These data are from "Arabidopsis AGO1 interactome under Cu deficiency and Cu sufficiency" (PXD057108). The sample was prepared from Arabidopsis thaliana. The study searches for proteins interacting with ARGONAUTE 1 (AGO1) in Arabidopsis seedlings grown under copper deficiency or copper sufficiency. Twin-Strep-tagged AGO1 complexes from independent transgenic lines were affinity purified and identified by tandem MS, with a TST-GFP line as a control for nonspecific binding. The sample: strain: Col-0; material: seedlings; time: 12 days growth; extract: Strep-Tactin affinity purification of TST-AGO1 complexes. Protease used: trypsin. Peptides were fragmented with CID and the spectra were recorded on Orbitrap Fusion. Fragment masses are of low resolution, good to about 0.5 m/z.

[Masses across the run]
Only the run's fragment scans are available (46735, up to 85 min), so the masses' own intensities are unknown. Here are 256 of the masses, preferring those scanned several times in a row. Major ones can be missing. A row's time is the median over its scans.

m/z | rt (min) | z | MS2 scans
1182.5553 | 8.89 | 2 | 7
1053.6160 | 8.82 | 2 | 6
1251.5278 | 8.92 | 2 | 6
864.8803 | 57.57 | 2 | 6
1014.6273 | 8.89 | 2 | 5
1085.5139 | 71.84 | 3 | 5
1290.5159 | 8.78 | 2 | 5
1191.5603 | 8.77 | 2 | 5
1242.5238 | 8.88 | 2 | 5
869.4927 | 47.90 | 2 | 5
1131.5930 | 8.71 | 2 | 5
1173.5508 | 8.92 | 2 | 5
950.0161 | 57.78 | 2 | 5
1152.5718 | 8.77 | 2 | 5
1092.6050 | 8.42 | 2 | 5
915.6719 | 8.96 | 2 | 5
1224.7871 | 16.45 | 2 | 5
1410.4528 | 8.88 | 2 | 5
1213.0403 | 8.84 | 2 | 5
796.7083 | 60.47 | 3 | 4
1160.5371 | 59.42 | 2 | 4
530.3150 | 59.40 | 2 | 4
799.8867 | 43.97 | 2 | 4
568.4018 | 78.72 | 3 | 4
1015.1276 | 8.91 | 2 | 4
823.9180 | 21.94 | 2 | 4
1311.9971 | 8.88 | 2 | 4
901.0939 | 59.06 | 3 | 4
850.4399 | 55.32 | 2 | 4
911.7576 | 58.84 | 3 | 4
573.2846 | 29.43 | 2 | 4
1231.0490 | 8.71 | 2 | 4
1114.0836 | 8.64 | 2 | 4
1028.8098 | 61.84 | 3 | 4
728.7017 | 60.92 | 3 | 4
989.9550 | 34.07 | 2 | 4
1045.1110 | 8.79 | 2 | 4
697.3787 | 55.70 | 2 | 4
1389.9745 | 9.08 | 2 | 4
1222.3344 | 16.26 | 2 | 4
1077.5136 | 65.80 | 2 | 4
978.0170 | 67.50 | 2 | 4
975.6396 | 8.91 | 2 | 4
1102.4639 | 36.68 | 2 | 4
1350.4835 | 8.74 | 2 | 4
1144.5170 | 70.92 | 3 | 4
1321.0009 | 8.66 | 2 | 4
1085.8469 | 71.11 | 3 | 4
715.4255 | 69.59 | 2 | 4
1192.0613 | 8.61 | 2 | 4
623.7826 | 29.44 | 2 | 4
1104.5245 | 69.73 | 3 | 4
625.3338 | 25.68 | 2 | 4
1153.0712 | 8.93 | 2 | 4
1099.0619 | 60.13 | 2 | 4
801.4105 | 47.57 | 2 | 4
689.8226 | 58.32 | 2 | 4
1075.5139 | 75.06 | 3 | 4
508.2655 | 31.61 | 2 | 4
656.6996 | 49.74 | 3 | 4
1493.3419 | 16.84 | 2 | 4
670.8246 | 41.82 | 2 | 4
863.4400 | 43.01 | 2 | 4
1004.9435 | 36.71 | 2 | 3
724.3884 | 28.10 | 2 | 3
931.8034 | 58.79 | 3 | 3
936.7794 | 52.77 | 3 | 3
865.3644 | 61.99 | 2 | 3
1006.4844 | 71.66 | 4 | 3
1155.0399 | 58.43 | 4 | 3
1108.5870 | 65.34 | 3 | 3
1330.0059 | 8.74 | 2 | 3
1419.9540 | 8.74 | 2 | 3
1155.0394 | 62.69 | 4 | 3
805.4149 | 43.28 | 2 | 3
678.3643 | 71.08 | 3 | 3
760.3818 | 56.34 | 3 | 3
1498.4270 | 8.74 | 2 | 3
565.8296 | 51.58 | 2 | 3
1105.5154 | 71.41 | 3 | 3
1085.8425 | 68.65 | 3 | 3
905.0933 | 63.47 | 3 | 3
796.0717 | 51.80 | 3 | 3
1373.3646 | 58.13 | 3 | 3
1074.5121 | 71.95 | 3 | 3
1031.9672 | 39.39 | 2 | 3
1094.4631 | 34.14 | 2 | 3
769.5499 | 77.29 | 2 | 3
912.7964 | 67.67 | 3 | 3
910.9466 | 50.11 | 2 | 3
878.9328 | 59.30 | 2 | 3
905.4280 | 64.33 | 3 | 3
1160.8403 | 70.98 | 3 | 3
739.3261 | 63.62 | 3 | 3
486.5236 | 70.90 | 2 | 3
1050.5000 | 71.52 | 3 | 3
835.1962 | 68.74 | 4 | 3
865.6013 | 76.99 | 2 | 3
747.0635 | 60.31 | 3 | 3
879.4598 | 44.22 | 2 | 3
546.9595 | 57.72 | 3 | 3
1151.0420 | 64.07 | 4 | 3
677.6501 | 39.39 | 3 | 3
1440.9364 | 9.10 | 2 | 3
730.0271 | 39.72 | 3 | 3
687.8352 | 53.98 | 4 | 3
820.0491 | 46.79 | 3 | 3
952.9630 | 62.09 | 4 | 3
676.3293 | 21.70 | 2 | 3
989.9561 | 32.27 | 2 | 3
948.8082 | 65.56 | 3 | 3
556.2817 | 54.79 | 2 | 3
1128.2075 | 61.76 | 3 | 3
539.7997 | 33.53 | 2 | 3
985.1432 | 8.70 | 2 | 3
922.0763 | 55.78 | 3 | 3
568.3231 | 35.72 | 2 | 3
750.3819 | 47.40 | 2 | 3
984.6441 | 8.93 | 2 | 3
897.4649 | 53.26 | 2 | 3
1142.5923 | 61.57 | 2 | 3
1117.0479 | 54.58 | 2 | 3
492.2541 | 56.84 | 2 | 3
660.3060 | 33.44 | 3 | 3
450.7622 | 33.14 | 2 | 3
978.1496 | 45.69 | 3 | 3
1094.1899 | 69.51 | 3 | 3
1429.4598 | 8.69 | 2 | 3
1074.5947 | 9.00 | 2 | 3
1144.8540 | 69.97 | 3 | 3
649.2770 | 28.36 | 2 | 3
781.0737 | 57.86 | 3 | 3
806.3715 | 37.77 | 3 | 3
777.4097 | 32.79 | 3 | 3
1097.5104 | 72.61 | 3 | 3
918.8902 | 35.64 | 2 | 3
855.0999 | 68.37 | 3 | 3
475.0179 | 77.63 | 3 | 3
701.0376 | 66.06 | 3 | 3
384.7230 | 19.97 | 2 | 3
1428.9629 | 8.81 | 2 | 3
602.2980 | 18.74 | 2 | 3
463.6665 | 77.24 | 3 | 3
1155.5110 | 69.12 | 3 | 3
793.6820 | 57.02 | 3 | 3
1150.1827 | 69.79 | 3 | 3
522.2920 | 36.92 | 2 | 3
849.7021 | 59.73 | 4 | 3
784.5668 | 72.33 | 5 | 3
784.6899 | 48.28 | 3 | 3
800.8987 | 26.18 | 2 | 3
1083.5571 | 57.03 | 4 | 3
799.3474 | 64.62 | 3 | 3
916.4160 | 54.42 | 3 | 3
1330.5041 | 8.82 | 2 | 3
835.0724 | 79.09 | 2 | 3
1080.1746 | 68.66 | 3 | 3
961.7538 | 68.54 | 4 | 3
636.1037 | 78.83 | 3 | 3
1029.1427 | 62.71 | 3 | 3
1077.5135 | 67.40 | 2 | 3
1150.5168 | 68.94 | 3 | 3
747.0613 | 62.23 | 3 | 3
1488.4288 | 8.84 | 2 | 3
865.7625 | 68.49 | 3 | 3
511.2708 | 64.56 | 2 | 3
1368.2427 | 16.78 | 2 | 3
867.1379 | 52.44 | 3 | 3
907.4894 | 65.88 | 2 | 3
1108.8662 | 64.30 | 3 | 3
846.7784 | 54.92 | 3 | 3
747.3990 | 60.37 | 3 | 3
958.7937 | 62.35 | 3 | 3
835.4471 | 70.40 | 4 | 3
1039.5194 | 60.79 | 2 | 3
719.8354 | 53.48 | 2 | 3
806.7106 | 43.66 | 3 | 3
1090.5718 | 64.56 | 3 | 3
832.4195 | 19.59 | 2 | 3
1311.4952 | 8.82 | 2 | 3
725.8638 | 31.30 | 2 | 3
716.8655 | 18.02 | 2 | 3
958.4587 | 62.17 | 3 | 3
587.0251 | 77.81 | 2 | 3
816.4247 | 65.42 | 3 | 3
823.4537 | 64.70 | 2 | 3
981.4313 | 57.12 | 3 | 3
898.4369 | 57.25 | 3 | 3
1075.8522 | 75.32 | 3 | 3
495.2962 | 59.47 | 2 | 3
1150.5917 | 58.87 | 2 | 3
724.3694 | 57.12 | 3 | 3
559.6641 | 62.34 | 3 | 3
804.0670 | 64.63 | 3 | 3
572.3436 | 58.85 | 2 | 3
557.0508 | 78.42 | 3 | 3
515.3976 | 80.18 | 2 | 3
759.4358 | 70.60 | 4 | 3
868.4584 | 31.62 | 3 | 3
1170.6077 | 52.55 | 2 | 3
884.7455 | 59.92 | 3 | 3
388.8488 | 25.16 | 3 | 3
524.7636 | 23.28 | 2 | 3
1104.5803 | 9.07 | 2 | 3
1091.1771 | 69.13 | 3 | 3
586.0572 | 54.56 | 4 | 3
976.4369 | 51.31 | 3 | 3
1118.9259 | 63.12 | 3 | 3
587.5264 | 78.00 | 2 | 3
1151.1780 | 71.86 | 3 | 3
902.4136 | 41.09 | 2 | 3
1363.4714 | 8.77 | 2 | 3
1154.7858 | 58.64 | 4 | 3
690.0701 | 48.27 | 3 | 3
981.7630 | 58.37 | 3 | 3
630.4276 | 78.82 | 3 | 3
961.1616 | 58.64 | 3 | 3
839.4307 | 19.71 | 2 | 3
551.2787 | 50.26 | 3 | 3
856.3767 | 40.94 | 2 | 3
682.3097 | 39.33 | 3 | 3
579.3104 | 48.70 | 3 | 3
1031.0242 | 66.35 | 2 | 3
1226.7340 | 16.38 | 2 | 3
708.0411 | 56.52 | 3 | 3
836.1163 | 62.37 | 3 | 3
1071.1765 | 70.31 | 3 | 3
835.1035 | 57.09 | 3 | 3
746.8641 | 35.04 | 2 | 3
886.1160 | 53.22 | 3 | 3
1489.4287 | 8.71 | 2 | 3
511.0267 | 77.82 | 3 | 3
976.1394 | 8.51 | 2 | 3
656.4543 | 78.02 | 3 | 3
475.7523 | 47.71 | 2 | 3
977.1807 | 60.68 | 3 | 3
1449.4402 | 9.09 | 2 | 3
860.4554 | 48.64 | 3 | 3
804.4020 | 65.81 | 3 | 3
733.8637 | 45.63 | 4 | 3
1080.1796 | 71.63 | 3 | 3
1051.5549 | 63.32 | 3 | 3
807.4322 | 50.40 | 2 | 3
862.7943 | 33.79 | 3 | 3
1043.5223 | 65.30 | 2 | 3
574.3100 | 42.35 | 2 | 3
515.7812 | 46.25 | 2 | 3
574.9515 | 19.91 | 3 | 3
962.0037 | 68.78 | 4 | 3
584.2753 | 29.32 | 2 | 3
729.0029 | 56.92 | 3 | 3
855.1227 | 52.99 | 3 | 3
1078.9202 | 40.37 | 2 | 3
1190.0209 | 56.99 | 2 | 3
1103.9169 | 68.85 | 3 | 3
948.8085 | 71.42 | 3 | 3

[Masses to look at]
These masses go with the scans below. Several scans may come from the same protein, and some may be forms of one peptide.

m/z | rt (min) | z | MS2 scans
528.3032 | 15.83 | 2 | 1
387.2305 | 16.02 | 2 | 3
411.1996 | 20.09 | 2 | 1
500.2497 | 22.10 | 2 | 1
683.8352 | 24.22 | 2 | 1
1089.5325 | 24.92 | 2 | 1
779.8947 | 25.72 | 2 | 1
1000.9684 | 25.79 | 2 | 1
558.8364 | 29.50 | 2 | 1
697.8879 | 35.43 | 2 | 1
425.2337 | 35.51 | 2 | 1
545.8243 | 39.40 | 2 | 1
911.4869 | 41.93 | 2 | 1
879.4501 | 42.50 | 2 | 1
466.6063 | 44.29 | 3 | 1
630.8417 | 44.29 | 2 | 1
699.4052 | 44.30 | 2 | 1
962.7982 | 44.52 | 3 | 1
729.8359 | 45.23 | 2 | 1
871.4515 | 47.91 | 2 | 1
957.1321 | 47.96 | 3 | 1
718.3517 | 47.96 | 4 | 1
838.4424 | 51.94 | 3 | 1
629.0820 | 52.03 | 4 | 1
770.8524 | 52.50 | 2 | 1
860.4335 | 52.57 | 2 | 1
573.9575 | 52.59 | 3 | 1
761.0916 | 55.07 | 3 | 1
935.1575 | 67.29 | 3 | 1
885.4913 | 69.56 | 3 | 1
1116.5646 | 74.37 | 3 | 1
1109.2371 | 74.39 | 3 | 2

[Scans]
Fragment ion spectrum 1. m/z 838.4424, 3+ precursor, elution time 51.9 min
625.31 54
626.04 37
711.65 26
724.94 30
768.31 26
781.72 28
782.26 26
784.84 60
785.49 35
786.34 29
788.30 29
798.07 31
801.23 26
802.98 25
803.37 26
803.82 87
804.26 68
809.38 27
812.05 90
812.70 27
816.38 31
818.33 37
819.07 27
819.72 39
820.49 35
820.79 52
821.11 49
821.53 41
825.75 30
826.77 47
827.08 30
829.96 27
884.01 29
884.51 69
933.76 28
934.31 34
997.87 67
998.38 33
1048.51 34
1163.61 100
Candidate: TSDDTGAVVVFTAPPGFKPPEPKR [90%]
Peak annotations:
625.31 54 ?
626.04 37 ?
711.65 26 y13++
724.94 30 ?
768.31 26 ?
781.72 28 ?
782.26 26 ?
784.84 60 y14++
785.49 35 ?
786.34 29 ?
788.30 29 ?
798.07 31 ?
801.23 26 ?
802.98 25 ?
803.37 26 ?
803.82 87 ?
804.26 68 ?
809.38 27 ?
812.05 90 ?
812.70 27 ?
816.38 31 ?
818.33 37 ?
819.07 27 ?
819.72 39 ?
820.49 35 ?
820.79 52 ?
821.11 49 ?
821.53 41 ?
825.75 30 ?
826.77 47 ?
827.08 30 ?
829.96 27 ?
884.01 29 y16++
884.51 69 ?
933.76 28 y17++
934.31 34 ?
997.87 67 y19++
998.38 33 y8
1048.51 34 y20++ or b21-H2O++
1163.61 100 y22++

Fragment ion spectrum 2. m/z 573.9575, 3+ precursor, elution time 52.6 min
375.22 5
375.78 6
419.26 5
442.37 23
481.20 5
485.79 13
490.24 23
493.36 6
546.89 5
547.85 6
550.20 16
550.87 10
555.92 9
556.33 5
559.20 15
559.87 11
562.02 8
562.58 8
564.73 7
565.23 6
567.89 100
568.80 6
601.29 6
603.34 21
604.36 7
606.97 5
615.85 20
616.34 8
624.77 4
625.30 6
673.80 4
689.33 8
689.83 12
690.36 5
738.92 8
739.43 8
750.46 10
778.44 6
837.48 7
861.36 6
Candidate: KLDDPENASFLDSIR [99%]
Peak annotations:
375.22 5 y3
375.78 6 y6++
419.26 5 y7++
442.37 23 b8++
481.20 5 ?
485.79 13 b9++
490.24 23 y4
493.36 6 ?
546.89 5 ?
547.85 6 ?
550.20 16 ?
550.87 10 ?
555.92 9 ?
556.33 5 ?
559.20 15 b10++
559.87 11 ?
562.02 8 ?
562.58 8 ?
564.73 7 ?
565.23 6 ?
567.89 100 ?
568.80 6 ?
601.29 6 ?
603.34 21 y5
604.36 7 y5 isotope
606.97 5 ?
615.85 20 b11++ or y11-H2O++
616.34 8 ?
624.77 4 y11++
625.30 6 ?
673.80 4 ?
689.33 8 ?
689.83 12 ?
690.36 5 ?
738.92 8 ?
739.43 8 ?
750.46 10 y6
778.44 6 ?
837.48 7 y7
861.36 6 ?

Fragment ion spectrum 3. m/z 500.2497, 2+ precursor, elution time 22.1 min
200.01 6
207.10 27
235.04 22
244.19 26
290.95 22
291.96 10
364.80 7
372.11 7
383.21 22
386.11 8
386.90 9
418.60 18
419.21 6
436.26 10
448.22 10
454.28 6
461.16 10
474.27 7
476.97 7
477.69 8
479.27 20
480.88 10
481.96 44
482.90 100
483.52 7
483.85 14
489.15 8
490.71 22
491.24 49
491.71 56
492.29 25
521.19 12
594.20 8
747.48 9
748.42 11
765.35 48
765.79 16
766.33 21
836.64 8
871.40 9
Candidate: YAGNDFKGK [99%]
Peak annotations:
200.01 6 ?
207.10 27 a2
235.04 22 b2
244.19 26 ?
290.95 22 ?
291.96 10 ?
364.80 7 ?
372.11 7 ?
383.21 22 y7++
386.11 8 ?
386.90 9 ?
418.60 18 ?
419.21 6 y8++
436.26 10 ?
448.22 10 ?
454.28 6 ?
461.16 10 ?
474.27 7 ?
476.97 7 ?
477.69 8 ?
479.27 20 y4
480.88 10 ?
481.96 44 ?
482.90 100 ?
483.52 7 ?
483.85 14 ?
489.15 8 ?
490.71 22 ?
491.24 49 precursor-H2O++
491.71 56 ?
492.29 25 ?
521.19 12 b5
594.20 8 y5
747.48 9 ?
748.42 11 ?
765.35 48 y7
765.79 16 ?
766.33 21 ?
836.64 8 ?
871.40 9 ?

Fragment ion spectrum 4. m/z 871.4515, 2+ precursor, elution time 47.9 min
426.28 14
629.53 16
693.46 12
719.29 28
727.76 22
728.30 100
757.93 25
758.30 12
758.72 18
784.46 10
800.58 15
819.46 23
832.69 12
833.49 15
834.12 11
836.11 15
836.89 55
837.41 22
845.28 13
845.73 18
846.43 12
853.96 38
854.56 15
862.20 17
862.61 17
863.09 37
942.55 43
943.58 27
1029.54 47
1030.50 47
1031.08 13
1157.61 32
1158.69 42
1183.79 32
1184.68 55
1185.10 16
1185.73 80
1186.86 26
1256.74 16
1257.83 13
Candidate: SSLPTVKSPMAGTFYR [99%]
Peak annotations:
426.28 14 ?
629.53 16 ?
693.46 12 ?
719.29 28 ?
727.76 22 ?
728.30 100 y13++
757.93 25 ?
758.30 12 ?
758.72 18 ?
784.46 10 y14++ or b15++
800.58 15 b8
819.46 23 ?
832.69 12 ?
833.49 15 ?
834.12 11 ?
836.11 15 ?
836.89 55 ?
837.41 22 ?
845.28 13 ?
845.73 18 ?
846.43 12 ?
853.96 38 ?
854.56 15 ?
862.20 17 ?
862.61 17 precursor-H2O++
863.09 37 ?
942.55 43 y8
943.58 27 y8 isotope
1029.54 47 y9
1030.50 47 ?
1031.08 13 ?
1157.61 32 y10
1158.69 42 ?
1183.79 32 ?
1184.68 55 ?
1185.10 16 ?
1185.73 80 ?
1186.86 26 ?
1256.74 16 y11
1257.83 13 y11 isotope

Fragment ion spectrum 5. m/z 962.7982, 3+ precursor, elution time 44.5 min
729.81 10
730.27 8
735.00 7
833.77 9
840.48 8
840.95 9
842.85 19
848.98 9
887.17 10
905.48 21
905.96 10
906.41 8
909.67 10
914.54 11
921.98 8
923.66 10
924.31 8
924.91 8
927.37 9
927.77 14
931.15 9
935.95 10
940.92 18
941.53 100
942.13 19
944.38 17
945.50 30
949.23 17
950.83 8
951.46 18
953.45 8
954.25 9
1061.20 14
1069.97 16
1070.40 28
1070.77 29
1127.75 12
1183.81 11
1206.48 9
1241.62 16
Candidate: SGM[+15.9949]LVQDPTKEPKHDDVDEIFNQAR as its M+1 isotope [60%]
Peak annotations:
729.81 10 y12++
730.27 8 ?
735.00 7 ?
833.77 9 ?
840.48 8 b15++
840.95 9 ?
842.85 19 ?
848.98 9 ?
887.17 10 ?
905.48 21 ?
905.96 10 ?
906.41 8 ?
909.67 10 ?
914.54 11 ?
921.98 8 ?
923.66 10 ?
924.31 8 ?
924.91 8 ?
927.37 9 ?
927.77 14 ?
931.15 9 ?
935.95 10 ?
940.92 18 ?
941.53 100 ?
942.13 19 ?
944.38 17 ?
945.50 30 b9
949.23 17 ?
950.83 8 ?
951.46 18 ?
953.45 8 ?
954.25 9 ?
1061.20 14 ?
1069.97 16 ?
1070.40 28 y18++
1070.77 29 ?
1127.75 12 y19++
1183.81 11 ?
1206.48 9 y10
1241.62 16 ?

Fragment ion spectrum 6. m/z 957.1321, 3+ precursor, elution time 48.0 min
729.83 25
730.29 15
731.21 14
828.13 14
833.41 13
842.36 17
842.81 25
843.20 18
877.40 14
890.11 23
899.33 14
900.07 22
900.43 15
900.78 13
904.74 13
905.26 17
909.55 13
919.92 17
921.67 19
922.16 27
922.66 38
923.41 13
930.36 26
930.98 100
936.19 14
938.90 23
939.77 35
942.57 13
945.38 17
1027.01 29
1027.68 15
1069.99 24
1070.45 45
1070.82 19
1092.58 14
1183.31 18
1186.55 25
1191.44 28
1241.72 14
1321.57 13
Candidate: SGMLVQDPTKEPKHDDVDEIFNQAR [90%]
Peak annotations:
729.83 25 y12++
730.29 15 ?
731.21 14 ?
828.13 14 ?
833.41 13 ?
842.36 17 y14++
842.81 25 ?
843.20 18 ?
877.40 14 y7
890.11 23 b16++
899.33 14 ?
900.07 22 ?
900.43 15 ?
900.78 13 ?
904.74 13 ?
905.26 17 ?
909.55 13 ?
919.92 17 ?
921.67 19 ?
922.16 27 ?
922.66 38 ?
923.41 13 ?
930.36 26 ?
930.98 100 ?
936.19 14 ?
938.90 23 ?
939.77 35 b17++
942.57 13 ?
945.38 17 ?
1027.01 29 ?
1027.68 15 ?
1069.99 24 ?
1070.45 45 y18++
1070.82 19 ?
1092.58 14 ?
1183.31 18 ?
1186.55 25 b11
1191.44 28 y20++ or b21++
1241.72 14 ?
1321.57 13 y11

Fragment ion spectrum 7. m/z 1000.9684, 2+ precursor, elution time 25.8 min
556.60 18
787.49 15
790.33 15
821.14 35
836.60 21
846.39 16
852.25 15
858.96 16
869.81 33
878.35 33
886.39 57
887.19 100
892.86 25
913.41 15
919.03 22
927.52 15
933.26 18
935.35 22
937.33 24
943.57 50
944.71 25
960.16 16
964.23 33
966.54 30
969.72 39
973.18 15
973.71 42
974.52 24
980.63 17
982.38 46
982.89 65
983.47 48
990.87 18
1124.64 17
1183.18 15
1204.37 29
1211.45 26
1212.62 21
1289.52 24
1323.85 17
Candidate: not identified

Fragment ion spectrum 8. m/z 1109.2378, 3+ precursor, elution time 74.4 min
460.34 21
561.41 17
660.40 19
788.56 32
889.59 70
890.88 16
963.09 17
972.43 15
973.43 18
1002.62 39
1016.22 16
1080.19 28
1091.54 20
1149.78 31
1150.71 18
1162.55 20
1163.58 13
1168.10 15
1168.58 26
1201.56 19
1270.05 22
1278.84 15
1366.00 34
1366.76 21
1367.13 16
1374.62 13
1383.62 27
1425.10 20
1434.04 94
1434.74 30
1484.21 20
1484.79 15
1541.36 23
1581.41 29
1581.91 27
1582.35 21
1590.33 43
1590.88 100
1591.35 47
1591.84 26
Candidate: NSLKESSASSPELATEESISEFLTQVTTLVK [90%]
Peak annotations:
460.34 21 y4
561.41 17 y5
660.40 19 y6
788.56 32 y7
889.59 70 y8
890.88 16 ?
963.09 17 y17++
972.43 15 ?
973.43 18 b10-H2O
1002.62 39 y9
1016.22 16 ?
1080.19 28 b21-H2O++
1091.54 20 ?
1149.78 31 y10
1150.71 18 y10 isotope
1162.55 20 b22++
1163.58 13 ?
1168.10 15 ?
1168.58 26 y21++
1201.56 19 ?
1270.05 22 b24++
1278.84 15 y11
1366.00 34 y12
1366.76 21 ?
1367.13 16 ?
1374.62 13 ?
1383.62 27 b26++ or b14-H2O
1425.10 20 ?
1434.04 94 b27++
1434.74 30 ?
1484.21 20 b28++
1484.79 15 ?
1541.36 23 ?
1581.41 29 b30-H2O++
1581.91 27 ?
1582.35 21 ?
1590.33 43 b30++
1590.88 100 ?
1591.35 47 ?
1591.84 26 ?

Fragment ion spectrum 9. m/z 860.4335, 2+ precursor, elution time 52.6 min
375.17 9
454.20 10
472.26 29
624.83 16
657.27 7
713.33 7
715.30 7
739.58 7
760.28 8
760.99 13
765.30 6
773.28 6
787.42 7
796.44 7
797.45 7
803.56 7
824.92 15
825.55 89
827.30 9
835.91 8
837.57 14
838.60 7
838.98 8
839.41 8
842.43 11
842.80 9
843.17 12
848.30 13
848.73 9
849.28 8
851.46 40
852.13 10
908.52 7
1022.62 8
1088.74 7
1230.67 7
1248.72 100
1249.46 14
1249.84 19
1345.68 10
The same neutral mass as scan 2, at another charge and at about the same time. Shared peaks include scan 2's y3, y7 and y11++.
Candidate: KLDDPENASFLDSIR [99%]
Peak annotations:
375.17 9 y3
454.20 10 b4-H2O
472.26 29 b4
624.83 16 y11++
657.27 7 ?
713.33 7 ?
715.30 7 ?
739.58 7 ?
760.28 8 ?
760.99 13 ?
765.30 6 ?
773.28 6 ?
787.42 7 y14-H2O++
796.44 7 y14++
797.45 7 ?
803.56 7 ?
824.92 15 ?
825.55 89 ?
827.30 9 ?
835.91 8 ?
837.57 14 y7
838.60 7 y7 isotope
838.98 8 ?
839.41 8 ?
842.43 11 ?
842.80 9 ?
843.17 12 ?
848.30 13 ?
848.73 9 ?
849.28 8 ?
851.46 40 precursor-H2O++
852.13 10 ?
908.52 7 y8
1022.62 8 y9
1088.74 7 ?
1230.67 7 ?
1248.72 100 y11
1249.46 14 ?
1249.84 19 ?
1345.68 10 b12

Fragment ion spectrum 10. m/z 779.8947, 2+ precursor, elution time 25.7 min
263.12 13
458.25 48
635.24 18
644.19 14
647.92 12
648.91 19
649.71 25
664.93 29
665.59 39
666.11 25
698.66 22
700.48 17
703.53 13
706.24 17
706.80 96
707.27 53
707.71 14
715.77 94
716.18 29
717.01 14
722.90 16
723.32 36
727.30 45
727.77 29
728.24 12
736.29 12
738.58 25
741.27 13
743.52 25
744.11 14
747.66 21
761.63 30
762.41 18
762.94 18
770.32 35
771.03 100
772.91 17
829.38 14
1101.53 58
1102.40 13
Candidate: KSEC[+57.0215]PKELEPVDK [99%]
Peak annotations:
263.12 13 ?
458.25 48 y4
635.24 18 ?
644.19 14 ?
647.92 12 ?
648.91 19 ?
649.71 25 ?
664.93 29 ?
665.59 39 ?
666.11 25 ?
698.66 22 ?
700.48 17 y6
703.53 13 ?
706.24 17 ?
706.80 96 b12++ or y12-H2O++
707.27 53 ?
707.71 14 ?
715.77 94 y12++
716.18 29 ?
717.01 14 ?
722.90 16 ?
723.32 36 ?
727.30 45 ?
727.77 29 ?
728.24 12 ?
736.29 12 ?
738.58 25 ?
741.27 13 ?
743.52 25 ?
744.11 14 ?
747.66 21 ?
761.63 30 ?
762.41 18 ?
762.94 18 ?
770.32 35 ?
771.03 100 precursor-H2O++
772.91 17 ?
829.38 14 y7
1101.53 58 b9
1102.40 13 b9 isotope

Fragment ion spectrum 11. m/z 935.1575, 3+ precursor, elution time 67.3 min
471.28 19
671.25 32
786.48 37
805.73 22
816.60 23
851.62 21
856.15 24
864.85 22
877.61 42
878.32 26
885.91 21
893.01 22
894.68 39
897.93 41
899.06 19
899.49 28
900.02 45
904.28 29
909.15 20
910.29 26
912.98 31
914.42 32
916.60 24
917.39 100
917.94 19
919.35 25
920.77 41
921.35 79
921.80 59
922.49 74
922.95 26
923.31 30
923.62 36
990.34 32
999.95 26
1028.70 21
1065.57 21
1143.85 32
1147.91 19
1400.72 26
Candidate: AFEEAEKNAPSIIFIDEIDSIAPKR [90%]
Peak annotations:
471.28 19 y4
671.25 32 y6
786.48 37 y7
805.73 22 ?
816.60 23 ?
851.62 21 ?
856.15 24 ?
864.85 22 ?
877.61 42 ?
878.32 26 ?
885.91 21 ?
893.01 22 ?
894.68 39 ?
897.93 41 ?
899.06 19 ?
899.49 28 y8
900.02 45 ?
904.28 29 ?
909.15 20 ?
910.29 26 ?
912.98 31 ?
914.42 32 ?
916.60 24 ?
917.39 100 ?
917.94 19 ?
919.35 25 b8
920.77 41 ?
921.35 79 ?
921.80 59 ?
922.49 74 ?
922.95 26 ?
923.31 30 ?
923.62 36 ?
990.34 32 b9
999.95 26 y18++
1028.70 21 y9
1065.57 21 ?
1143.85 32 y10
1147.91 19 ?
1400.72 26 b13

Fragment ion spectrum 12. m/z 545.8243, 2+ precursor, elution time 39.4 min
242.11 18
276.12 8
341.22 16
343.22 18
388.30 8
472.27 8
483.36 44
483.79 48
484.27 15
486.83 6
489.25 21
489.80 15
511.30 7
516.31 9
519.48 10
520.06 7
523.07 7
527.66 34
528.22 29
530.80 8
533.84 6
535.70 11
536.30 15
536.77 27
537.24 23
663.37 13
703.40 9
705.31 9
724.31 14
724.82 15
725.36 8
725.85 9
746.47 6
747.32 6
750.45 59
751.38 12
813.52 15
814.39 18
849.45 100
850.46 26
Candidate: LKVSFQGVGR [99%]
Peak annotations:
242.11 18 b2
276.12 8 ?
341.22 16 b3
343.22 18 ?
388.30 8 y4
472.27 8 ?
483.36 44 ?
483.79 48 ?
484.27 15 ?
486.83 6 ?
489.25 21 y9++
489.80 15 ?
511.30 7 ?
516.31 9 y5
519.48 10 ?
520.06 7 ?
523.07 7 ?
527.66 34 ?
528.22 29 ?
530.80 8 ?
533.84 6 ?
535.70 11 ?
536.30 15 ?
536.77 27 precursor-H2O++
537.24 23 ?
663.37 13 y6
703.40 9 b6
705.31 9 ?
724.31 14 ?
724.82 15 ?
725.36 8 ?
725.85 9 ?
746.47 6 ?
747.32 6 ?
750.45 59 y7
751.38 12 y7 isotope
813.52 15 ?
814.39 18 ?
849.45 100 y8
850.46 26 y8 isotope

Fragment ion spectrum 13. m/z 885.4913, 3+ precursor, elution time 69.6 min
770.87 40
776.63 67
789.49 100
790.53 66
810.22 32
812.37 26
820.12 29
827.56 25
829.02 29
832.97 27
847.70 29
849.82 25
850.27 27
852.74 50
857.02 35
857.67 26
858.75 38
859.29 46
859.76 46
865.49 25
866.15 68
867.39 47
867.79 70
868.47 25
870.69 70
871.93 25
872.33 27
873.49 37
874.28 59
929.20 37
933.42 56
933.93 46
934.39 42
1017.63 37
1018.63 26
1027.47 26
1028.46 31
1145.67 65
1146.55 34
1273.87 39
Candidate: LVDSRDIVELQLKQLDC[+57.0215]ELVIR [60%]
Peak annotations:
770.87 40 ?
776.63 67 y19+++
789.49 100 y6
790.53 66 y6 isotope
810.22 32 ?
812.37 26 ?
820.12 29 ?
827.56 25 b21+++
829.02 29 ?
832.97 27 ?
847.70 29 ?
849.82 25 ?
850.27 27 ?
852.74 50 ?
857.02 35 ?
857.67 26 ?
858.75 38 ?
859.29 46 ?
859.76 46 ?
865.49 25 ?
866.15 68 ?
867.39 47 ?
867.79 70 ?
868.47 25 ?
870.69 70 ?
871.93 25 ?
872.33 27 ?
873.49 37 ?
874.28 59 ?
929.20 37 ?
933.42 56 ?
933.93 46 b16++
934.39 42 ?
1017.63 37 y8
1018.63 26 y8 isotope
1027.47 26 b9
1028.46 31 ?
1145.67 65 y9
1146.55 34 y9 isotope
1273.87 39 y10

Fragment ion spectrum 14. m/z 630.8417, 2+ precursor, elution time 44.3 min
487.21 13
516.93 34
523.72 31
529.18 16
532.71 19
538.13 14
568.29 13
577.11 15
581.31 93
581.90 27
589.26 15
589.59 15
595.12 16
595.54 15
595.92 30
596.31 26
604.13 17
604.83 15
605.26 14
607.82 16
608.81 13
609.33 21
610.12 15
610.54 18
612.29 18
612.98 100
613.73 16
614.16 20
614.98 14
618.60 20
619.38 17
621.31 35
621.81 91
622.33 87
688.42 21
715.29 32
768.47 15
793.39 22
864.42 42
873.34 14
Candidate: VPTVAFHFTGGK [60%]
Peak annotations:
487.21 13 ?
516.93 34 ?
523.72 31 ?
529.18 16 ?
532.71 19 ?
538.13 14 ?
568.29 13 ?
577.11 15 ?
581.31 93 y11++
581.90 27 ?
589.26 15 ?
589.59 15 ?
595.12 16 ?
595.54 15 ?
595.92 30 ?
596.31 26 ?
604.13 17 ?
604.83 15 ?
605.26 14 ?
607.82 16 ?
608.81 13 ?
609.33 21 ?
610.12 15 ?
610.54 18 ?
612.29 18 ?
612.98 100 ?
613.73 16 ?
614.16 20 ?
614.98 14 ?
618.60 20 ?
619.38 17 ?
621.31 35 ?
621.81 91 precursor-H2O++
622.33 87 ?
688.42 21 ?
715.29 32 ?
768.47 15 ?
793.39 22 y7
864.42 42 y8
873.34 14 ?

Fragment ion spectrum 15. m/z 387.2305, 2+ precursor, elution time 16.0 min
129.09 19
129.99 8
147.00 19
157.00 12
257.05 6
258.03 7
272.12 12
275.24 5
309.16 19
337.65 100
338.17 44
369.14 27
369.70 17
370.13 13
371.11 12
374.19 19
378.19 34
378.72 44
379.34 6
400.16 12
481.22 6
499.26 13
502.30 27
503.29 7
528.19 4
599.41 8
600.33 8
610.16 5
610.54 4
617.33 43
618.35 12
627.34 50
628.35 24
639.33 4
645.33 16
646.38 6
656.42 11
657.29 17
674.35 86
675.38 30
Candidate: VGDKVQK [95%]
Peak annotations:
129.09 19 a2 or y1-H2O
129.99 8 ?
147.00 19 y1
157.00 12 b2
257.05 6 y2-H2O
258.03 7 y2-NH3
272.12 12 b3
275.24 5 y2
309.16 19 y5++
337.65 100 y6++
338.17 44 ?
369.14 27 ?
369.70 17 ?
370.13 13 ?
371.11 12 ?
374.19 19 y3
378.19 34 precursor-H2O++
378.72 44 ?
379.34 6 ?
400.16 12 b4
481.22 6 b5-H2O
499.26 13 b5
502.30 27 y4
503.29 7 y4 isotope
528.19 4 ?
599.41 8 y5-H2O or a6
600.33 8 ?
610.16 5 b6-NH3
610.54 4 ?
617.33 43 y5
618.35 12 y5 isotope
627.34 50 b6
628.35 24 b6 isotope
639.33 4 ?
645.33 16 ?
646.38 6 ?
656.42 11 ?
657.29 17 y6-NH3
674.35 86 y6
675.38 30 y6 isotope

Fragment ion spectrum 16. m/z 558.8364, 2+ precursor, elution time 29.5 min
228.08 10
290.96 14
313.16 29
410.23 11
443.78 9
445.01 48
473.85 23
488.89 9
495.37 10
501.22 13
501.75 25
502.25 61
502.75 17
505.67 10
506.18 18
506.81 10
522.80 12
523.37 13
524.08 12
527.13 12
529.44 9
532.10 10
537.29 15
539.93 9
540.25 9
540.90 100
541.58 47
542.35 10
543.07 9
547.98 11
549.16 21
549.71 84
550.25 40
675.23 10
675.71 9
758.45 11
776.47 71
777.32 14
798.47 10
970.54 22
Candidate: LGGITVKETAK [99%]
Peak annotations:
228.08 10 b3
290.96 14 ?
313.16 29 a4
410.23 11 ?
443.78 9 ?
445.01 48 ?
473.85 23 y9++
488.89 9 ?
495.37 10 ?
501.22 13 ?
501.75 25 ?
502.25 61 y10++
502.75 17 ?
505.67 10 ?
506.18 18 ?
506.81 10 ?
522.80 12 ?
523.37 13 b6-H2O
524.08 12 ?
527.13 12 ?
529.44 9 ?
532.10 10 ?
537.29 15 ?
539.93 9 ?
540.25 9 ?
540.90 100 ?
541.58 47 b6
542.35 10 ?
543.07 9 ?
547.98 11 ?
549.16 21 ?
549.71 84 precursor-H2O++
550.25 40 ?
675.23 10 y6
675.71 9 ?
758.45 11 y7-H2O
776.47 71 y7
777.32 14 y7 isotope
798.47 10 b8
970.54 22 b10

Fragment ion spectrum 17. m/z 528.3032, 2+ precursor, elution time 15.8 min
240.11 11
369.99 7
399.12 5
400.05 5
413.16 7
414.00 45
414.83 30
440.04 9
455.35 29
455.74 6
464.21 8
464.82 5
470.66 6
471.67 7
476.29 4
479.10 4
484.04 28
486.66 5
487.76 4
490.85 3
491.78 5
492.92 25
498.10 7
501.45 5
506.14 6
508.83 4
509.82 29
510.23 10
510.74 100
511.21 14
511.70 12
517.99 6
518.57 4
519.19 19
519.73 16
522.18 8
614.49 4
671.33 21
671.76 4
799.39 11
Candidate: KQKGPEAAAR [99%]
Peak annotations:
240.11 11 b2-NH3
369.99 7 ?
399.12 5 ?
400.05 5 ?
413.16 7 ?
414.00 45 ?
414.83 30 ?
440.04 9 ?
455.35 29 y9-H2O++
455.74 6 ?
464.21 8 y9++
464.82 5 ?
470.66 6 ?
471.67 7 ?
476.29 4 ?
479.10 4 ?
484.04 28 ?
486.66 5 ?
487.76 4 ?
490.85 3 ?
491.78 5 ?
492.92 25 ?
498.10 7 ?
501.45 5 ?
506.14 6 ?
508.83 4 ?
509.82 29 ?
510.23 10 ?
510.74 100 ?
511.21 14 ?
511.70 12 ?
517.99 6 ?
518.57 4 ?
519.19 19 precursor-H2O++
519.73 16 ?
522.18 8 b5-NH3
614.49 4 y6
671.33 21 y7
671.76 4 ?
799.39 11 y8

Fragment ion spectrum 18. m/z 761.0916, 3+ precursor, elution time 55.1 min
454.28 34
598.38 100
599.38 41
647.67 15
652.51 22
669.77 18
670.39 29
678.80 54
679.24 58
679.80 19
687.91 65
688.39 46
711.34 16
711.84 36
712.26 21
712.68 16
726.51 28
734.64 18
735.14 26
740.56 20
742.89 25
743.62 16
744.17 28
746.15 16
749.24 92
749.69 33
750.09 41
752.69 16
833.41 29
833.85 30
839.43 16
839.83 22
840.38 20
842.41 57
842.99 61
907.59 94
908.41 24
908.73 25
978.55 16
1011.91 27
Candidate: SIPHELPAVASNSAPVIPGPLSK [60%]
Peak annotations:
454.28 34 y9++
598.38 100 y6
599.38 41 y6 isotope
647.67 15 ?
652.51 22 b13++
669.77 18 y14++
670.39 29 ?
678.80 54 ?
679.24 58 ?
679.80 19 ?
687.91 65 b14++
688.39 46 ?
711.34 16 y7
711.84 36 ?
712.26 21 ?
712.68 16 ?
726.51 28 ?
734.64 18 ?
735.14 26 ?
740.56 20 ?
742.89 25 ?
743.62 16 ?
744.17 28 ?
746.15 16 ?
749.24 92 ?
749.69 33 ?
750.09 41 ?
752.69 16 ?
833.41 29 ?
833.85 30 ?
839.43 16 ?
839.83 22 ?
840.38 20 ?
842.41 57 b17++
842.99 61 ?
907.59 94 y9
908.41 24 y9 isotope
908.73 25 ?
978.55 16 y10
1011.91 27 ?

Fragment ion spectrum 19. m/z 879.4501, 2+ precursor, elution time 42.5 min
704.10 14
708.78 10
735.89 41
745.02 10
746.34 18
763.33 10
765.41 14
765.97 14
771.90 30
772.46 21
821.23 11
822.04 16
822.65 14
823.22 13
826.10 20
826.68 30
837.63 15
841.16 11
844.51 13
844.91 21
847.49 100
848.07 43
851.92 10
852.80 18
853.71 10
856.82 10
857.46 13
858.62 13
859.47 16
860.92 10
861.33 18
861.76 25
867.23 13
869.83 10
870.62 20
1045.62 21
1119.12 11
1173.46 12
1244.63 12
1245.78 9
Candidate: SSLPTVKSPM[+15.9949]AGTFYR [90%]
Peak annotations:
704.10 14 ?
708.78 10 ?
735.89 41 y13++
745.02 10 ?
746.34 18 ?
763.33 10 ?
765.41 14 ?
765.97 14 ?
771.90 30 ?
772.46 21 ?
821.23 11 ?
822.04 16 ?
822.65 14 ?
823.22 13 ?
826.10 20 ?
826.68 30 ?
837.63 15 ?
841.16 11 ?
844.51 13 y7-NH3
844.91 21 ?
847.49 100 ?
848.07 43 ?
851.92 10 ?
852.80 18 ?
853.71 10 ?
856.82 10 ?
857.46 13 ?
858.62 13 ?
859.47 16 ?
860.92 10 ?
861.33 18 y7
861.76 25 ?
867.23 13 ?
869.83 10 ?
870.62 20 precursor-H2O++
1045.62 21 y9
1119.12 11 ?
1173.46 12 ?
1244.63 12 ?
1245.78 9 ?

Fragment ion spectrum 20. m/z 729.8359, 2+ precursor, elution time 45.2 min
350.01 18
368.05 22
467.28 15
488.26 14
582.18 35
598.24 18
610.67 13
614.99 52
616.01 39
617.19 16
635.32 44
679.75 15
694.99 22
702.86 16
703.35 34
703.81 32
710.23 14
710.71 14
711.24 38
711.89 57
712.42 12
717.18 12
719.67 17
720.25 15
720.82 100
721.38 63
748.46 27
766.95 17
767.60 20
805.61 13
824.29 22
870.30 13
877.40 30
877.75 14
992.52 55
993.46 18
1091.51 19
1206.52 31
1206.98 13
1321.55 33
Candidate: HDDVDEIFNQAR [99%]
Peak annotations:
350.01 18 b3-H2O
368.05 22 b3
467.28 15 b4
488.26 14 y4
582.18 35 b5
598.24 18 ?
610.67 13 ?
614.99 52 ?
616.01 39 ?
617.19 16 ?
635.32 44 y5
679.75 15 ?
694.99 22 ?
702.86 16 ?
703.35 34 ?
703.81 32 ?
710.23 14 ?
710.71 14 ?
711.24 38 b6
711.89 57 ?
712.42 12 ?
717.18 12 ?
719.67 17 ?
720.25 15 ?
720.82 100 precursor-H2O++
721.38 63 ?
748.46 27 y6
766.95 17 ?
767.60 20 ?
805.61 13 ?
824.29 22 b7
870.30 13 ?
877.40 30 y7
877.75 14 ?
992.52 55 y8
993.46 18 y8 isotope
1091.51 19 y9
1206.52 31 y10
1206.98 13 ?
1321.55 33 y11

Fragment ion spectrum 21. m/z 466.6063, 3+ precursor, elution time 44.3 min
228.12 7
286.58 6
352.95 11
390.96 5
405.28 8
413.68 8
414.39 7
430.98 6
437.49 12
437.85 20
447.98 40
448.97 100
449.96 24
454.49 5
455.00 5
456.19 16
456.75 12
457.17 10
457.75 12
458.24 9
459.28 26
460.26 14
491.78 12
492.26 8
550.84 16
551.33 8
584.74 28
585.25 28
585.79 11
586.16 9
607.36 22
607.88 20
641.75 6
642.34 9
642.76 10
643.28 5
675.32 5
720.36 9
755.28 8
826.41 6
Candidate: SPIAKDVDIGALAK [90%]
Peak annotations:
228.12 7 ?
286.58 6 ?
352.95 11 ?
390.96 5 ?
405.28 8 ?
413.68 8 b8++
414.39 7 ?
430.98 6 ?
437.49 12 ?
437.85 20 y13+++
447.98 40 ?
448.97 100 ?
449.96 24 ?
454.49 5 ?
455.00 5 ?
456.19 16 ?
456.75 12 ?
457.17 10 ?
457.75 12 ?
458.24 9 ?
459.28 26 y5
460.26 14 ?
491.78 12 ?
492.26 8 ?
550.84 16 y11++
551.33 8 ?
584.74 28 ?
585.25 28 ?
585.79 11 ?
586.16 9 ?
607.36 22 y12++
607.88 20 ?
641.75 6 ?
642.34 9 ?
642.76 10 ?
643.28 5 ?
675.32 5 ?
720.36 9 ?
755.28 8 ?
826.41 6 b8

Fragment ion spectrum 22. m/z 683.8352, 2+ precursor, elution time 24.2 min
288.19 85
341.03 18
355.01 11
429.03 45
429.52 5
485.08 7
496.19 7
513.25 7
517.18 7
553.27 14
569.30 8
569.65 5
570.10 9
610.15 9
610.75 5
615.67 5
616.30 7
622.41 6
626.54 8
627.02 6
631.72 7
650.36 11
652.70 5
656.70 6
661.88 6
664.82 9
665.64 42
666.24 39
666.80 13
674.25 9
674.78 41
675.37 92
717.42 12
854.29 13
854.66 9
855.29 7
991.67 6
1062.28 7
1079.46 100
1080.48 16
Candidate: FNNHHTVNDIR [99%]
Peak annotations:
288.19 85 y2
341.03 18 ?
355.01 11 ?
429.03 45 ?
429.52 5 ?
485.08 7 ?
496.19 7 b4-NH3
513.25 7 b4
517.18 7 y4
553.27 14 y9++
569.30 8 ?
569.65 5 ?
570.10 9 ?
610.15 9 y10++
610.75 5 ?
615.67 5 ?
616.30 7 y5
622.41 6 ?
626.54 8 ?
627.02 6 ?
631.72 7 ?
650.36 11 b5
652.70 5 ?
656.70 6 ?
661.88 6 ?
664.82 9 ?
665.64 42 ?
666.24 39 ?
666.80 13 ?
674.25 9 ?
674.78 41 precursor-H2O++
675.37 92 ?
717.42 12 y6
854.29 13 y7
854.66 9 ?
855.29 7 ?
991.67 6 ?
1062.28 7 ?
1079.46 100 b9
1080.48 16 b9 isotope

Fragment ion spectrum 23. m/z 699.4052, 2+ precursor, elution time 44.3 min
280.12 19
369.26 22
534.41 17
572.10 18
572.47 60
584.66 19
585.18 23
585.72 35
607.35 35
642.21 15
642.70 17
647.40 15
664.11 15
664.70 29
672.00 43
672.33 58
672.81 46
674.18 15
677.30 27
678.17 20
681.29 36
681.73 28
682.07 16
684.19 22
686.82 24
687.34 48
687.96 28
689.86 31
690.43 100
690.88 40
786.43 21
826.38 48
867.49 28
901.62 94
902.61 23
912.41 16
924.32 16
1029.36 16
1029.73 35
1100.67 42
Candidate: SPIAKDVDIGALAK [99%]
Peak annotations:
280.12 19 b3-H2O
369.26 22 b4
534.41 17 b11++
572.10 18 ?
572.47 60 y6
584.66 19 ?
585.18 23 ?
585.72 35 ?
607.35 35 y12++
642.21 15 ?
642.70 17 ?
647.40 15 ?
664.11 15 ?
664.70 29 ?
672.00 43 ?
672.33 58 ?
672.81 46 ?
674.18 15 ?
677.30 27 ?
678.17 20 ?
681.29 36 ?
681.73 28 ?
682.07 16 ?
684.19 22 ?
686.82 24 ?
687.34 48 y7
687.96 28 ?
689.86 31 ?
690.43 100 precursor-H2O++
690.88 40 ?
786.43 21 y8
826.38 48 b8
867.49 28 ?
901.62 94 y9
902.61 23 y9 isotope
912.41 16 ?
924.32 16 ?
1029.36 16 ?
1029.73 35 y10
1100.67 42 y11

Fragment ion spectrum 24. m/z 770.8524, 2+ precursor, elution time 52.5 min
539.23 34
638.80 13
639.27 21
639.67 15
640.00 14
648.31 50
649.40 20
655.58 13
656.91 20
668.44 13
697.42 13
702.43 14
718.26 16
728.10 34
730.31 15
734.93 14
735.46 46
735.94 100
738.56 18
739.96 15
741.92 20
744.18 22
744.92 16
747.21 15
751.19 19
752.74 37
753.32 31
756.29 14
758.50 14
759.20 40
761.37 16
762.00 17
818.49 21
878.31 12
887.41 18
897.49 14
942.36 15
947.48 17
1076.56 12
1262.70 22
Candidate: FMGEEEAVDLTGSR [50%] or FMGEEEAVDITGSR [50%]
Peak annotations (first sequence):
539.23 34 y10++
638.80 13 ?
639.27 21 ?
639.67 15 ?
640.00 14 ?
648.31 50 y6
649.40 20 y6 isotope
655.58 13 ?
656.91 20 ?
668.44 13 ?
697.42 13 y13++
702.43 14 ?
718.26 16 ?
728.10 34 ?
730.31 15 y7-NH3
734.93 14 ?
735.46 46 ?
735.94 100 ?
738.56 18 ?
739.96 15 ?
741.92 20 ?
744.18 22 ?
744.92 16 ?
747.21 15 y7
751.19 19 ?
752.74 37 ?
753.32 31 ?
756.29 14 ?
758.50 14 ?
759.20 40 ?
761.37 16 ?
762.00 17 precursor-H2O++
818.49 21 y8
878.31 12 ?
887.41 18 ?
897.49 14 ?
942.36 15 ?
947.48 17 y9
1076.56 12 y10
1262.70 22 y12

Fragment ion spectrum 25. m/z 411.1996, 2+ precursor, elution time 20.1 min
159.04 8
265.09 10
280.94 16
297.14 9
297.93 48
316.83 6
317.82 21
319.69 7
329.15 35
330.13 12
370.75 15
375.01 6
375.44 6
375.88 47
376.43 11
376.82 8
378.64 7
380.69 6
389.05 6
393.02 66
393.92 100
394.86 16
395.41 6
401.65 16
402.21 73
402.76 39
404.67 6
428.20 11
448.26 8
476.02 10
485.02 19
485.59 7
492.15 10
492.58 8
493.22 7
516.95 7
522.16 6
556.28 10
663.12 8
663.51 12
Candidate: ASGNYPGR [95%]
Peak annotations:
159.04 8 b2
265.09 10 ?
280.94 16 ?
297.14 9 ?
297.93 48 ?
316.83 6 ?
317.82 21 ?
319.69 7 ?
329.15 35 y3
330.13 12 ?
370.75 15 ?
375.01 6 ?
375.44 6 ?
375.88 47 y7++
376.43 11 ?
376.82 8 ?
378.64 7 ?
380.69 6 ?
389.05 6 ?
393.02 66 ?
393.92 100 ?
394.86 16 ?
395.41 6 ?
401.65 16 ?
402.21 73 precursor-H2O++
402.76 39 ?
404.67 6 ?
428.20 11 ?
448.26 8 ?
476.02 10 b5-NH3
485.02 19 ?
485.59 7 ?
492.15 10 y4
492.58 8 ?
493.22 7 ?
516.95 7 ?
522.16 6 ?
556.28 10 ?
663.12 8 ?
663.51 12 y6

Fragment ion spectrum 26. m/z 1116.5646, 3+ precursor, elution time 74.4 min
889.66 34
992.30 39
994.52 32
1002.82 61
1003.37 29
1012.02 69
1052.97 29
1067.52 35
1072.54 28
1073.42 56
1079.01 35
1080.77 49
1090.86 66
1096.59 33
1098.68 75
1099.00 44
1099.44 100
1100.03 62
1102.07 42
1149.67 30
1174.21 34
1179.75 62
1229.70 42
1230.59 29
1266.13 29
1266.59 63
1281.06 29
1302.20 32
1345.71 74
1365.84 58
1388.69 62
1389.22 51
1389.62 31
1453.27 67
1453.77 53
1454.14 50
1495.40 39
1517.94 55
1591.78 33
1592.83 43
Candidate: NSLKESSASSPELATEESISEFLTQVTTLVK with a sodium ion in place of a proton (+21.982 Da) (unlocalised) [40%]
Peak annotations:
889.66 34 y8
992.30 39 b19++
994.52 32 ?
1002.82 61 y9
1003.37 29 ?
1012.02 69 y28+++
1052.97 29 ?
1067.52 35 ?
1072.54 28 ?
1073.42 56 ?
1079.01 35 ?
1080.77 49 ?
1090.86 66 ?
1096.59 33 ?
1098.68 75 ?
1099.00 44 ?
1099.44 100 ?
1100.03 62 b21++
1102.07 42 ?
1149.67 30 y10
1174.21 34 ?
1179.75 62 ?
1229.70 42 ?
1230.59 29 ?
1266.13 29 ?
1266.59 63 y23++
1281.06 29 b24++
1302.20 32 ?
1345.71 74 ?
1365.84 58 y12
1388.69 62 y26++
1389.22 51 ?
1389.62 31 ?
1453.27 67 y27++
1453.77 53 ?
1454.14 50 ?
1495.40 39 b28++
1517.94 55 ?
1591.78 33 ?
1592.83 43 ?

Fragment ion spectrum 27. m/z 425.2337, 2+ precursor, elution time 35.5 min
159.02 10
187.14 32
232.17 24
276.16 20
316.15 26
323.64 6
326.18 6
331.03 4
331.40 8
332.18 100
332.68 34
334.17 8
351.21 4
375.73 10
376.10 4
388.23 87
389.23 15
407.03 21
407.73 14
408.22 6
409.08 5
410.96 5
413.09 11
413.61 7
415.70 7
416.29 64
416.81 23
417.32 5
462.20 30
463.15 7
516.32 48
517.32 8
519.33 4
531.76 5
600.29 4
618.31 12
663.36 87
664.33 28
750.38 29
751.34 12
Relative to scan 12, the neutral mass is about 241.18 Da lighter. The peaks in common include that scan's y4, y5, y6 and y7. Moved by the same mass: that scan's b6 to 462.20 (b4 here).
Candidate: VSFQGVGR [99%]
Peak annotations:
159.02 10 a2
187.14 32 b2
232.17 24 y2
276.16 20 ?
316.15 26 b3-H2O
323.64 6 ?
326.18 6 ?
331.03 4 ?
331.40 8 ?
332.18 100 y6++
332.68 34 ?
334.17 8 b3
351.21 4 ?
375.73 10 y7++
376.10 4 ?
388.23 87 y4
389.23 15 y4 isotope
407.03 21 ?
407.73 14 ?
408.22 6 ?
409.08 5 ?
410.96 5 ?
413.09 11 ?
413.61 7 ?
415.70 7 ?
416.29 64 precursor-H2O++
416.81 23 ?
417.32 5 ?
462.20 30 b4
463.15 7 b4 isotope
516.32 48 y5
517.32 8 y5 isotope
519.33 4 b5
531.76 5 ?
600.29 4 b6-H2O
618.31 12 b6
663.36 87 y6
664.33 28 y6 isotope
750.38 29 y7
751.34 12 y7 isotope

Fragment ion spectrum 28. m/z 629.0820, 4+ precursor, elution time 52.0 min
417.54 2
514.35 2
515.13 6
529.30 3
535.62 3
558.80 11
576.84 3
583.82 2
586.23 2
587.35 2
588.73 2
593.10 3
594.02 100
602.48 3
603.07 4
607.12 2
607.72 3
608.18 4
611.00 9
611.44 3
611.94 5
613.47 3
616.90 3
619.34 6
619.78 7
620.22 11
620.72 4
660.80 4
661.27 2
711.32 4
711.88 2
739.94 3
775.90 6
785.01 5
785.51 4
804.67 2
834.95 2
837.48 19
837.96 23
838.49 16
Candidate: TSDDTGAVVVFTAPPGFKPPEPKR [90%]
Peak annotations:
417.54 2 ?
514.35 2 ?
515.13 6 ?
529.30 3 y4
535.62 3 ?
558.80 11 ?
576.84 3 ?
583.82 2 ?
586.23 2 ?
587.35 2 ?
588.73 2 ?
593.10 3 ?
594.02 100 ?
602.48 3 ?
603.07 4 ?
607.12 2 ?
607.72 3 ?
608.18 4 ?
611.00 9 ?
611.44 3 ?
611.94 5 ?
613.47 3 ?
616.90 3 ?
619.34 6 ?
619.78 7 ?
620.22 11 a7
620.72 4 ?
660.80 4 ?
661.27 2 ?
711.32 4 ?
711.88 2 ?
739.94 3 ?
775.90 6 ?
785.01 5 ?
785.51 4 ?
804.67 2 ?
834.95 2 ?
837.48 19 ?
837.96 23 ?
838.49 16 ?

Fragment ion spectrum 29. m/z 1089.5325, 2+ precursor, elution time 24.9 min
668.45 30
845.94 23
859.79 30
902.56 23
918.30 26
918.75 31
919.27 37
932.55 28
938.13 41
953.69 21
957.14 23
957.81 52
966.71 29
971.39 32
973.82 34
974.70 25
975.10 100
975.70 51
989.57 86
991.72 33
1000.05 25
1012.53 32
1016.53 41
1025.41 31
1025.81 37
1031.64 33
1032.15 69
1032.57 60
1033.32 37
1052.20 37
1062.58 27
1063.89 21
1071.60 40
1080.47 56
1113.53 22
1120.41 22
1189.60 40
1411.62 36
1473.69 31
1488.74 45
Candidate: VSTGASSN[+0.9840]AAKVDGPSSAEGKEK [65%]
Peak annotations:
668.45 30 ?
845.94 23 ?
859.79 30 ?
902.56 23 ?
918.30 26 ?
918.75 31 ?
919.27 37 ?
932.55 28 y9
938.13 41 ?
953.69 21 ?
957.14 23 ?
957.81 52 ?
966.71 29 ?
971.39 32 ?
973.82 34 ?
974.70 25 ?
975.10 100 ?
975.70 51 b11
989.57 86 y10
991.72 33 ?
1000.05 25 ?
1012.53 32 ?
1016.53 41 ?
1025.41 31 ?
1025.81 37 ?
1031.64 33 ?
1032.15 69 ?
1032.57 60 ?
1033.32 37 ?
1052.20 37 ?
1062.58 27 ?
1063.89 21 ?
1071.60 40 ?
1080.47 56 precursor-H2O++
1113.53 22 ?
1120.41 22 ?
1189.60 40 b13
1411.62 36 ?
1473.69 31 y15
1488.74 45 ?

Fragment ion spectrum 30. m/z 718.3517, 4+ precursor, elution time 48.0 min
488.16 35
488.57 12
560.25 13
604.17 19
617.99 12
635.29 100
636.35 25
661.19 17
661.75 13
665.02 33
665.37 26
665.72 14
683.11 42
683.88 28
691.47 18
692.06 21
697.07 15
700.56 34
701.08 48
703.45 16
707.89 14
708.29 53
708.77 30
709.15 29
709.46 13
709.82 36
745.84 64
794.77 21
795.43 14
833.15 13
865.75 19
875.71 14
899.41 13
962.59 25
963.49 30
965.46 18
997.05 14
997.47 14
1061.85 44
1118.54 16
Candidate: SGMLVQDPTKEPKHDDVDEIFNQAR as its M+1 isotope [75%]
Peak annotations:
488.16 35 y4 or b5
488.57 12 ?
560.25 13 ?
604.17 19 ?
617.99 12 ?
635.29 100 y5
636.35 25 y5 isotope
661.19 17 y11++
661.75 13 ?
665.02 33 b18+++
665.37 26 ?
665.72 14 ?
683.11 42 ?
683.88 28 ?
691.47 18 ?
692.06 21 ?
697.07 15 ?
700.56 34 ?
701.08 48 ?
703.45 16 ?
707.89 14 ?
708.29 53 b19+++
708.77 30 ?
709.15 29 ?
709.46 13 ?
709.82 36 ?
745.84 64 b20+++
794.77 21 y20+++ or b21+++
795.43 14 ?
833.15 13 ?
865.75 19 ?
875.71 14 ?
899.41 13 ?
962.59 25 ?
963.49 30 ?
965.46 18 ?
997.05 14 b18++
997.47 14 ?
1061.85 44 b19++
1118.54 16 ?

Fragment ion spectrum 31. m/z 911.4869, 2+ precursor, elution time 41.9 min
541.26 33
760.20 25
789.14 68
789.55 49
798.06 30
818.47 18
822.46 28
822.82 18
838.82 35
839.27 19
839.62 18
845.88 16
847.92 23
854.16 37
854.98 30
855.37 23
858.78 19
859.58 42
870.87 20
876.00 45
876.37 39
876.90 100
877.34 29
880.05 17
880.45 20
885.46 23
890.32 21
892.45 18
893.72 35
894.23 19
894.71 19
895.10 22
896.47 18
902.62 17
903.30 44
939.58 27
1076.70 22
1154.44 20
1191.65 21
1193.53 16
Candidate: VRLGDVISVHQC[+57.0215]PDVK [90%]
Peak annotations:
541.26 33 b5
760.20 25 ?
789.14 68 b14++
789.55 49 ?
798.06 30 ?
818.47 18 ?
822.46 28 b8-H2O
822.82 18 ?
838.82 35 ?
839.27 19 ?
839.62 18 ?
845.88 16 ?
847.92 23 ?
854.16 37 ?
854.98 30 ?
855.37 23 ?
858.78 19 ?
859.58 42 ?
870.87 20 ?
876.00 45 ?
876.37 39 ?
876.90 100 ?
877.34 29 ?
880.05 17 ?
880.45 20 ?
885.46 23 ?
890.32 21 ?
892.45 18 ?
893.72 35 ?
894.23 19 ?
894.71 19 ?
895.10 22 ?
896.47 18 ?
902.62 17 precursor-H2O++
903.30 44 precursor-NH3++
939.58 27 b9
1076.70 22 b10
1154.44 20 ?
1191.65 21 ?
1193.53 16 ?

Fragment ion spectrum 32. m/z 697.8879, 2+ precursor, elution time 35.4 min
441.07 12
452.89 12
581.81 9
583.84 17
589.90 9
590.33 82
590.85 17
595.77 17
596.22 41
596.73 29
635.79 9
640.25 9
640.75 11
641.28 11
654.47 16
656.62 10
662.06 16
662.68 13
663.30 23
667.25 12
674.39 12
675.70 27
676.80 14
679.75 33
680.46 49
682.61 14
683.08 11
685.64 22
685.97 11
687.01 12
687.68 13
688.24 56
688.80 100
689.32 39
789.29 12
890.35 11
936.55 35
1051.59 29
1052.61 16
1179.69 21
Candidate: SKKDFSTAILER [90%]
Peak annotations:
441.07 12 ?
452.89 12 ?
581.81 9 ?
583.84 17 ?
589.90 9 ?
590.33 82 y10++
590.85 17 ?
595.77 17 ?
596.22 41 ?
596.73 29 ?
635.79 9 ?
640.25 9 ?
640.75 11 ?
641.28 11 ?
654.47 16 y11++
656.62 10 ?
662.06 16 ?
662.68 13 ?
663.30 23 ?
667.25 12 ?
674.39 12 ?
675.70 27 ?
676.80 14 ?
679.75 33 ?
680.46 49 ?
682.61 14 ?
683.08 11 ?
685.64 22 ?
685.97 11 ?
687.01 12 ?
687.68 13 ?
688.24 56 ?
688.80 100 precursor-H2O++
689.32 39 ?
789.29 12 y7
890.35 11 ?
936.55 35 y8
1051.59 29 y9
1052.61 16 y9 isotope
1179.69 21 y10

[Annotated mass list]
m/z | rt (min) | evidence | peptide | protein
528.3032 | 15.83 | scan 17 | KQKGPEAAAR | RPT2A (or a close relative)
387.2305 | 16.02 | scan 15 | VGDKVQK | BCCP1 (or a close relative)
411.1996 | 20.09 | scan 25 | ASGNYPGR | BXL1
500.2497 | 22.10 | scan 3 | YAGNDFKGK | CPN20
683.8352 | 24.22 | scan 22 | FNNHHTVNDIR | PUX3
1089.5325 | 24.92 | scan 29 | VSTGASSN[+0.9840]AAKVDGPSSAEGKEK (uncertain) | BCCP1, if the peptide is right
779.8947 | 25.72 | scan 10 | KSEC[+57.0215]PKELEPVDK | PUX3
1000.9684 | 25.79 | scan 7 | not assigned | -
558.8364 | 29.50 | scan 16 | LGGITVKETAK | MED24.18
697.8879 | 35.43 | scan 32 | SKKDFSTAILER | CDC48A
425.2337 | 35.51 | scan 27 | VSFQGVGR | PUX3 (or a close relative)
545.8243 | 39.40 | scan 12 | LKVSFQGVGR | PUX3
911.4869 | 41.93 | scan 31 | VRLGDVISVHQC[+57.0215]PDVK | CDC48A (or a close relative)
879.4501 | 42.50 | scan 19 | SSLPTVKSPM[+15.9949]AGTFYR | BCCP1
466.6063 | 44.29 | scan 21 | SPIAKDVDIGALAK | CDC48A
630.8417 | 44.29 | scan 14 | VPTVAFHFTGGK (uncertain) | ASPG1, if the peptide is right
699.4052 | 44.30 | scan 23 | SPIAKDVDIGALAK | CDC48A
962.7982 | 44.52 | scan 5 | SGM[+15.9949]LVQDPTKEPKHDDVDEIFNQAR as its M+1 isotope (uncertain) | PUX3, if the peptide is right
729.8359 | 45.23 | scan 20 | HDDVDEIFNQAR | PUX3
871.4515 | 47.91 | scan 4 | SSLPTVKSPMAGTFYR | BCCP1
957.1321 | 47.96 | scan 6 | SGMLVQDPTKEPKHDDVDEIFNQAR | PUX3
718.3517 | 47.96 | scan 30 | SGMLVQDPTKEPKHDDVDEIFNQAR as its M+1 isotope (uncertain) | PUX3, if the peptide is right
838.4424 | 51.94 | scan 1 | TSDDTGAVVVFTAPPGFKPPEPKR | MED24.18
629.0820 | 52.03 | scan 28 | TSDDTGAVVVFTAPPGFKPPEPKR | MED24.18
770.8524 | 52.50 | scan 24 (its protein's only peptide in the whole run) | FMGEEEAVDLTGSR (I or L uncertain) | CYP89A2 (rests on one peptide)
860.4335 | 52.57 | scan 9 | KLDDPENASFLDSIR | PUX3
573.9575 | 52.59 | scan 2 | KLDDPENASFLDSIR | PUX3
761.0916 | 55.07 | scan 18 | SIPHELPAVASNSAPVIPGPLSK (uncertain) | DCP5-L, if the peptide is right
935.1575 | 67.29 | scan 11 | AFEEAEKNAPSIIFIDEIDSIAPKR | CDC48A (or a close relative)
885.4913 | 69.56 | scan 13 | LVDSRDIVELQLKQLDC[+57.0215]ELVIR (uncertain) | BCCP1, if the peptide is right
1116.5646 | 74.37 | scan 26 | NSLKESSASSPELATEESISEFLTQVTTLVK + a sodium ion in place of a proton (+21.982 Da) (site open) (only a guess) | BCCP1, if the peptide is right
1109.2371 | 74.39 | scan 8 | NSLKESSASSPELATEESISEFLTQVTTLVK | BCCP1

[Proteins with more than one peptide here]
- Scans 1, 16 and 28: 2 peptides of Thioredoxin family protein (MED24.18, Q940I2). These scans cover residues 51-74 and 124-134 of its 339 residues.
- Scans 2, 6, 9, 10, 12, 20, 22 and 27: 7 peptides of Plant UBX domain-containing protein 3 (PUX3, Q9SUG6). These scans cover residues 50-74, 134-161, 182-191 and 245-255 of its 302 residues. 1 of the peptides could also come from a close relative. Scans 5 and 30 may belong here too.
- Scans 4, 8, 15 and 19: 3 peptides of Biotin carboxyl carrier protein of acetyl-CoA carboxylase 1, chloroplastic (BCCP1, Q42533). These scans cover residues 90-120, 201-216 and 228-234 of its 280 residues. 1 of the peptides could also come from a close relative. Scans 13, 26 and 29 may belong here too.
- Scans 11, 21, 23, 31 and 32: 4 peptides of Cell division control protein 48 homolog A (CDC48A, P54609). These scans cover residues 12-23, 98-113, 292-316 and 668-681 of its 809 residues. 2 of the peptides could also come from a close relative.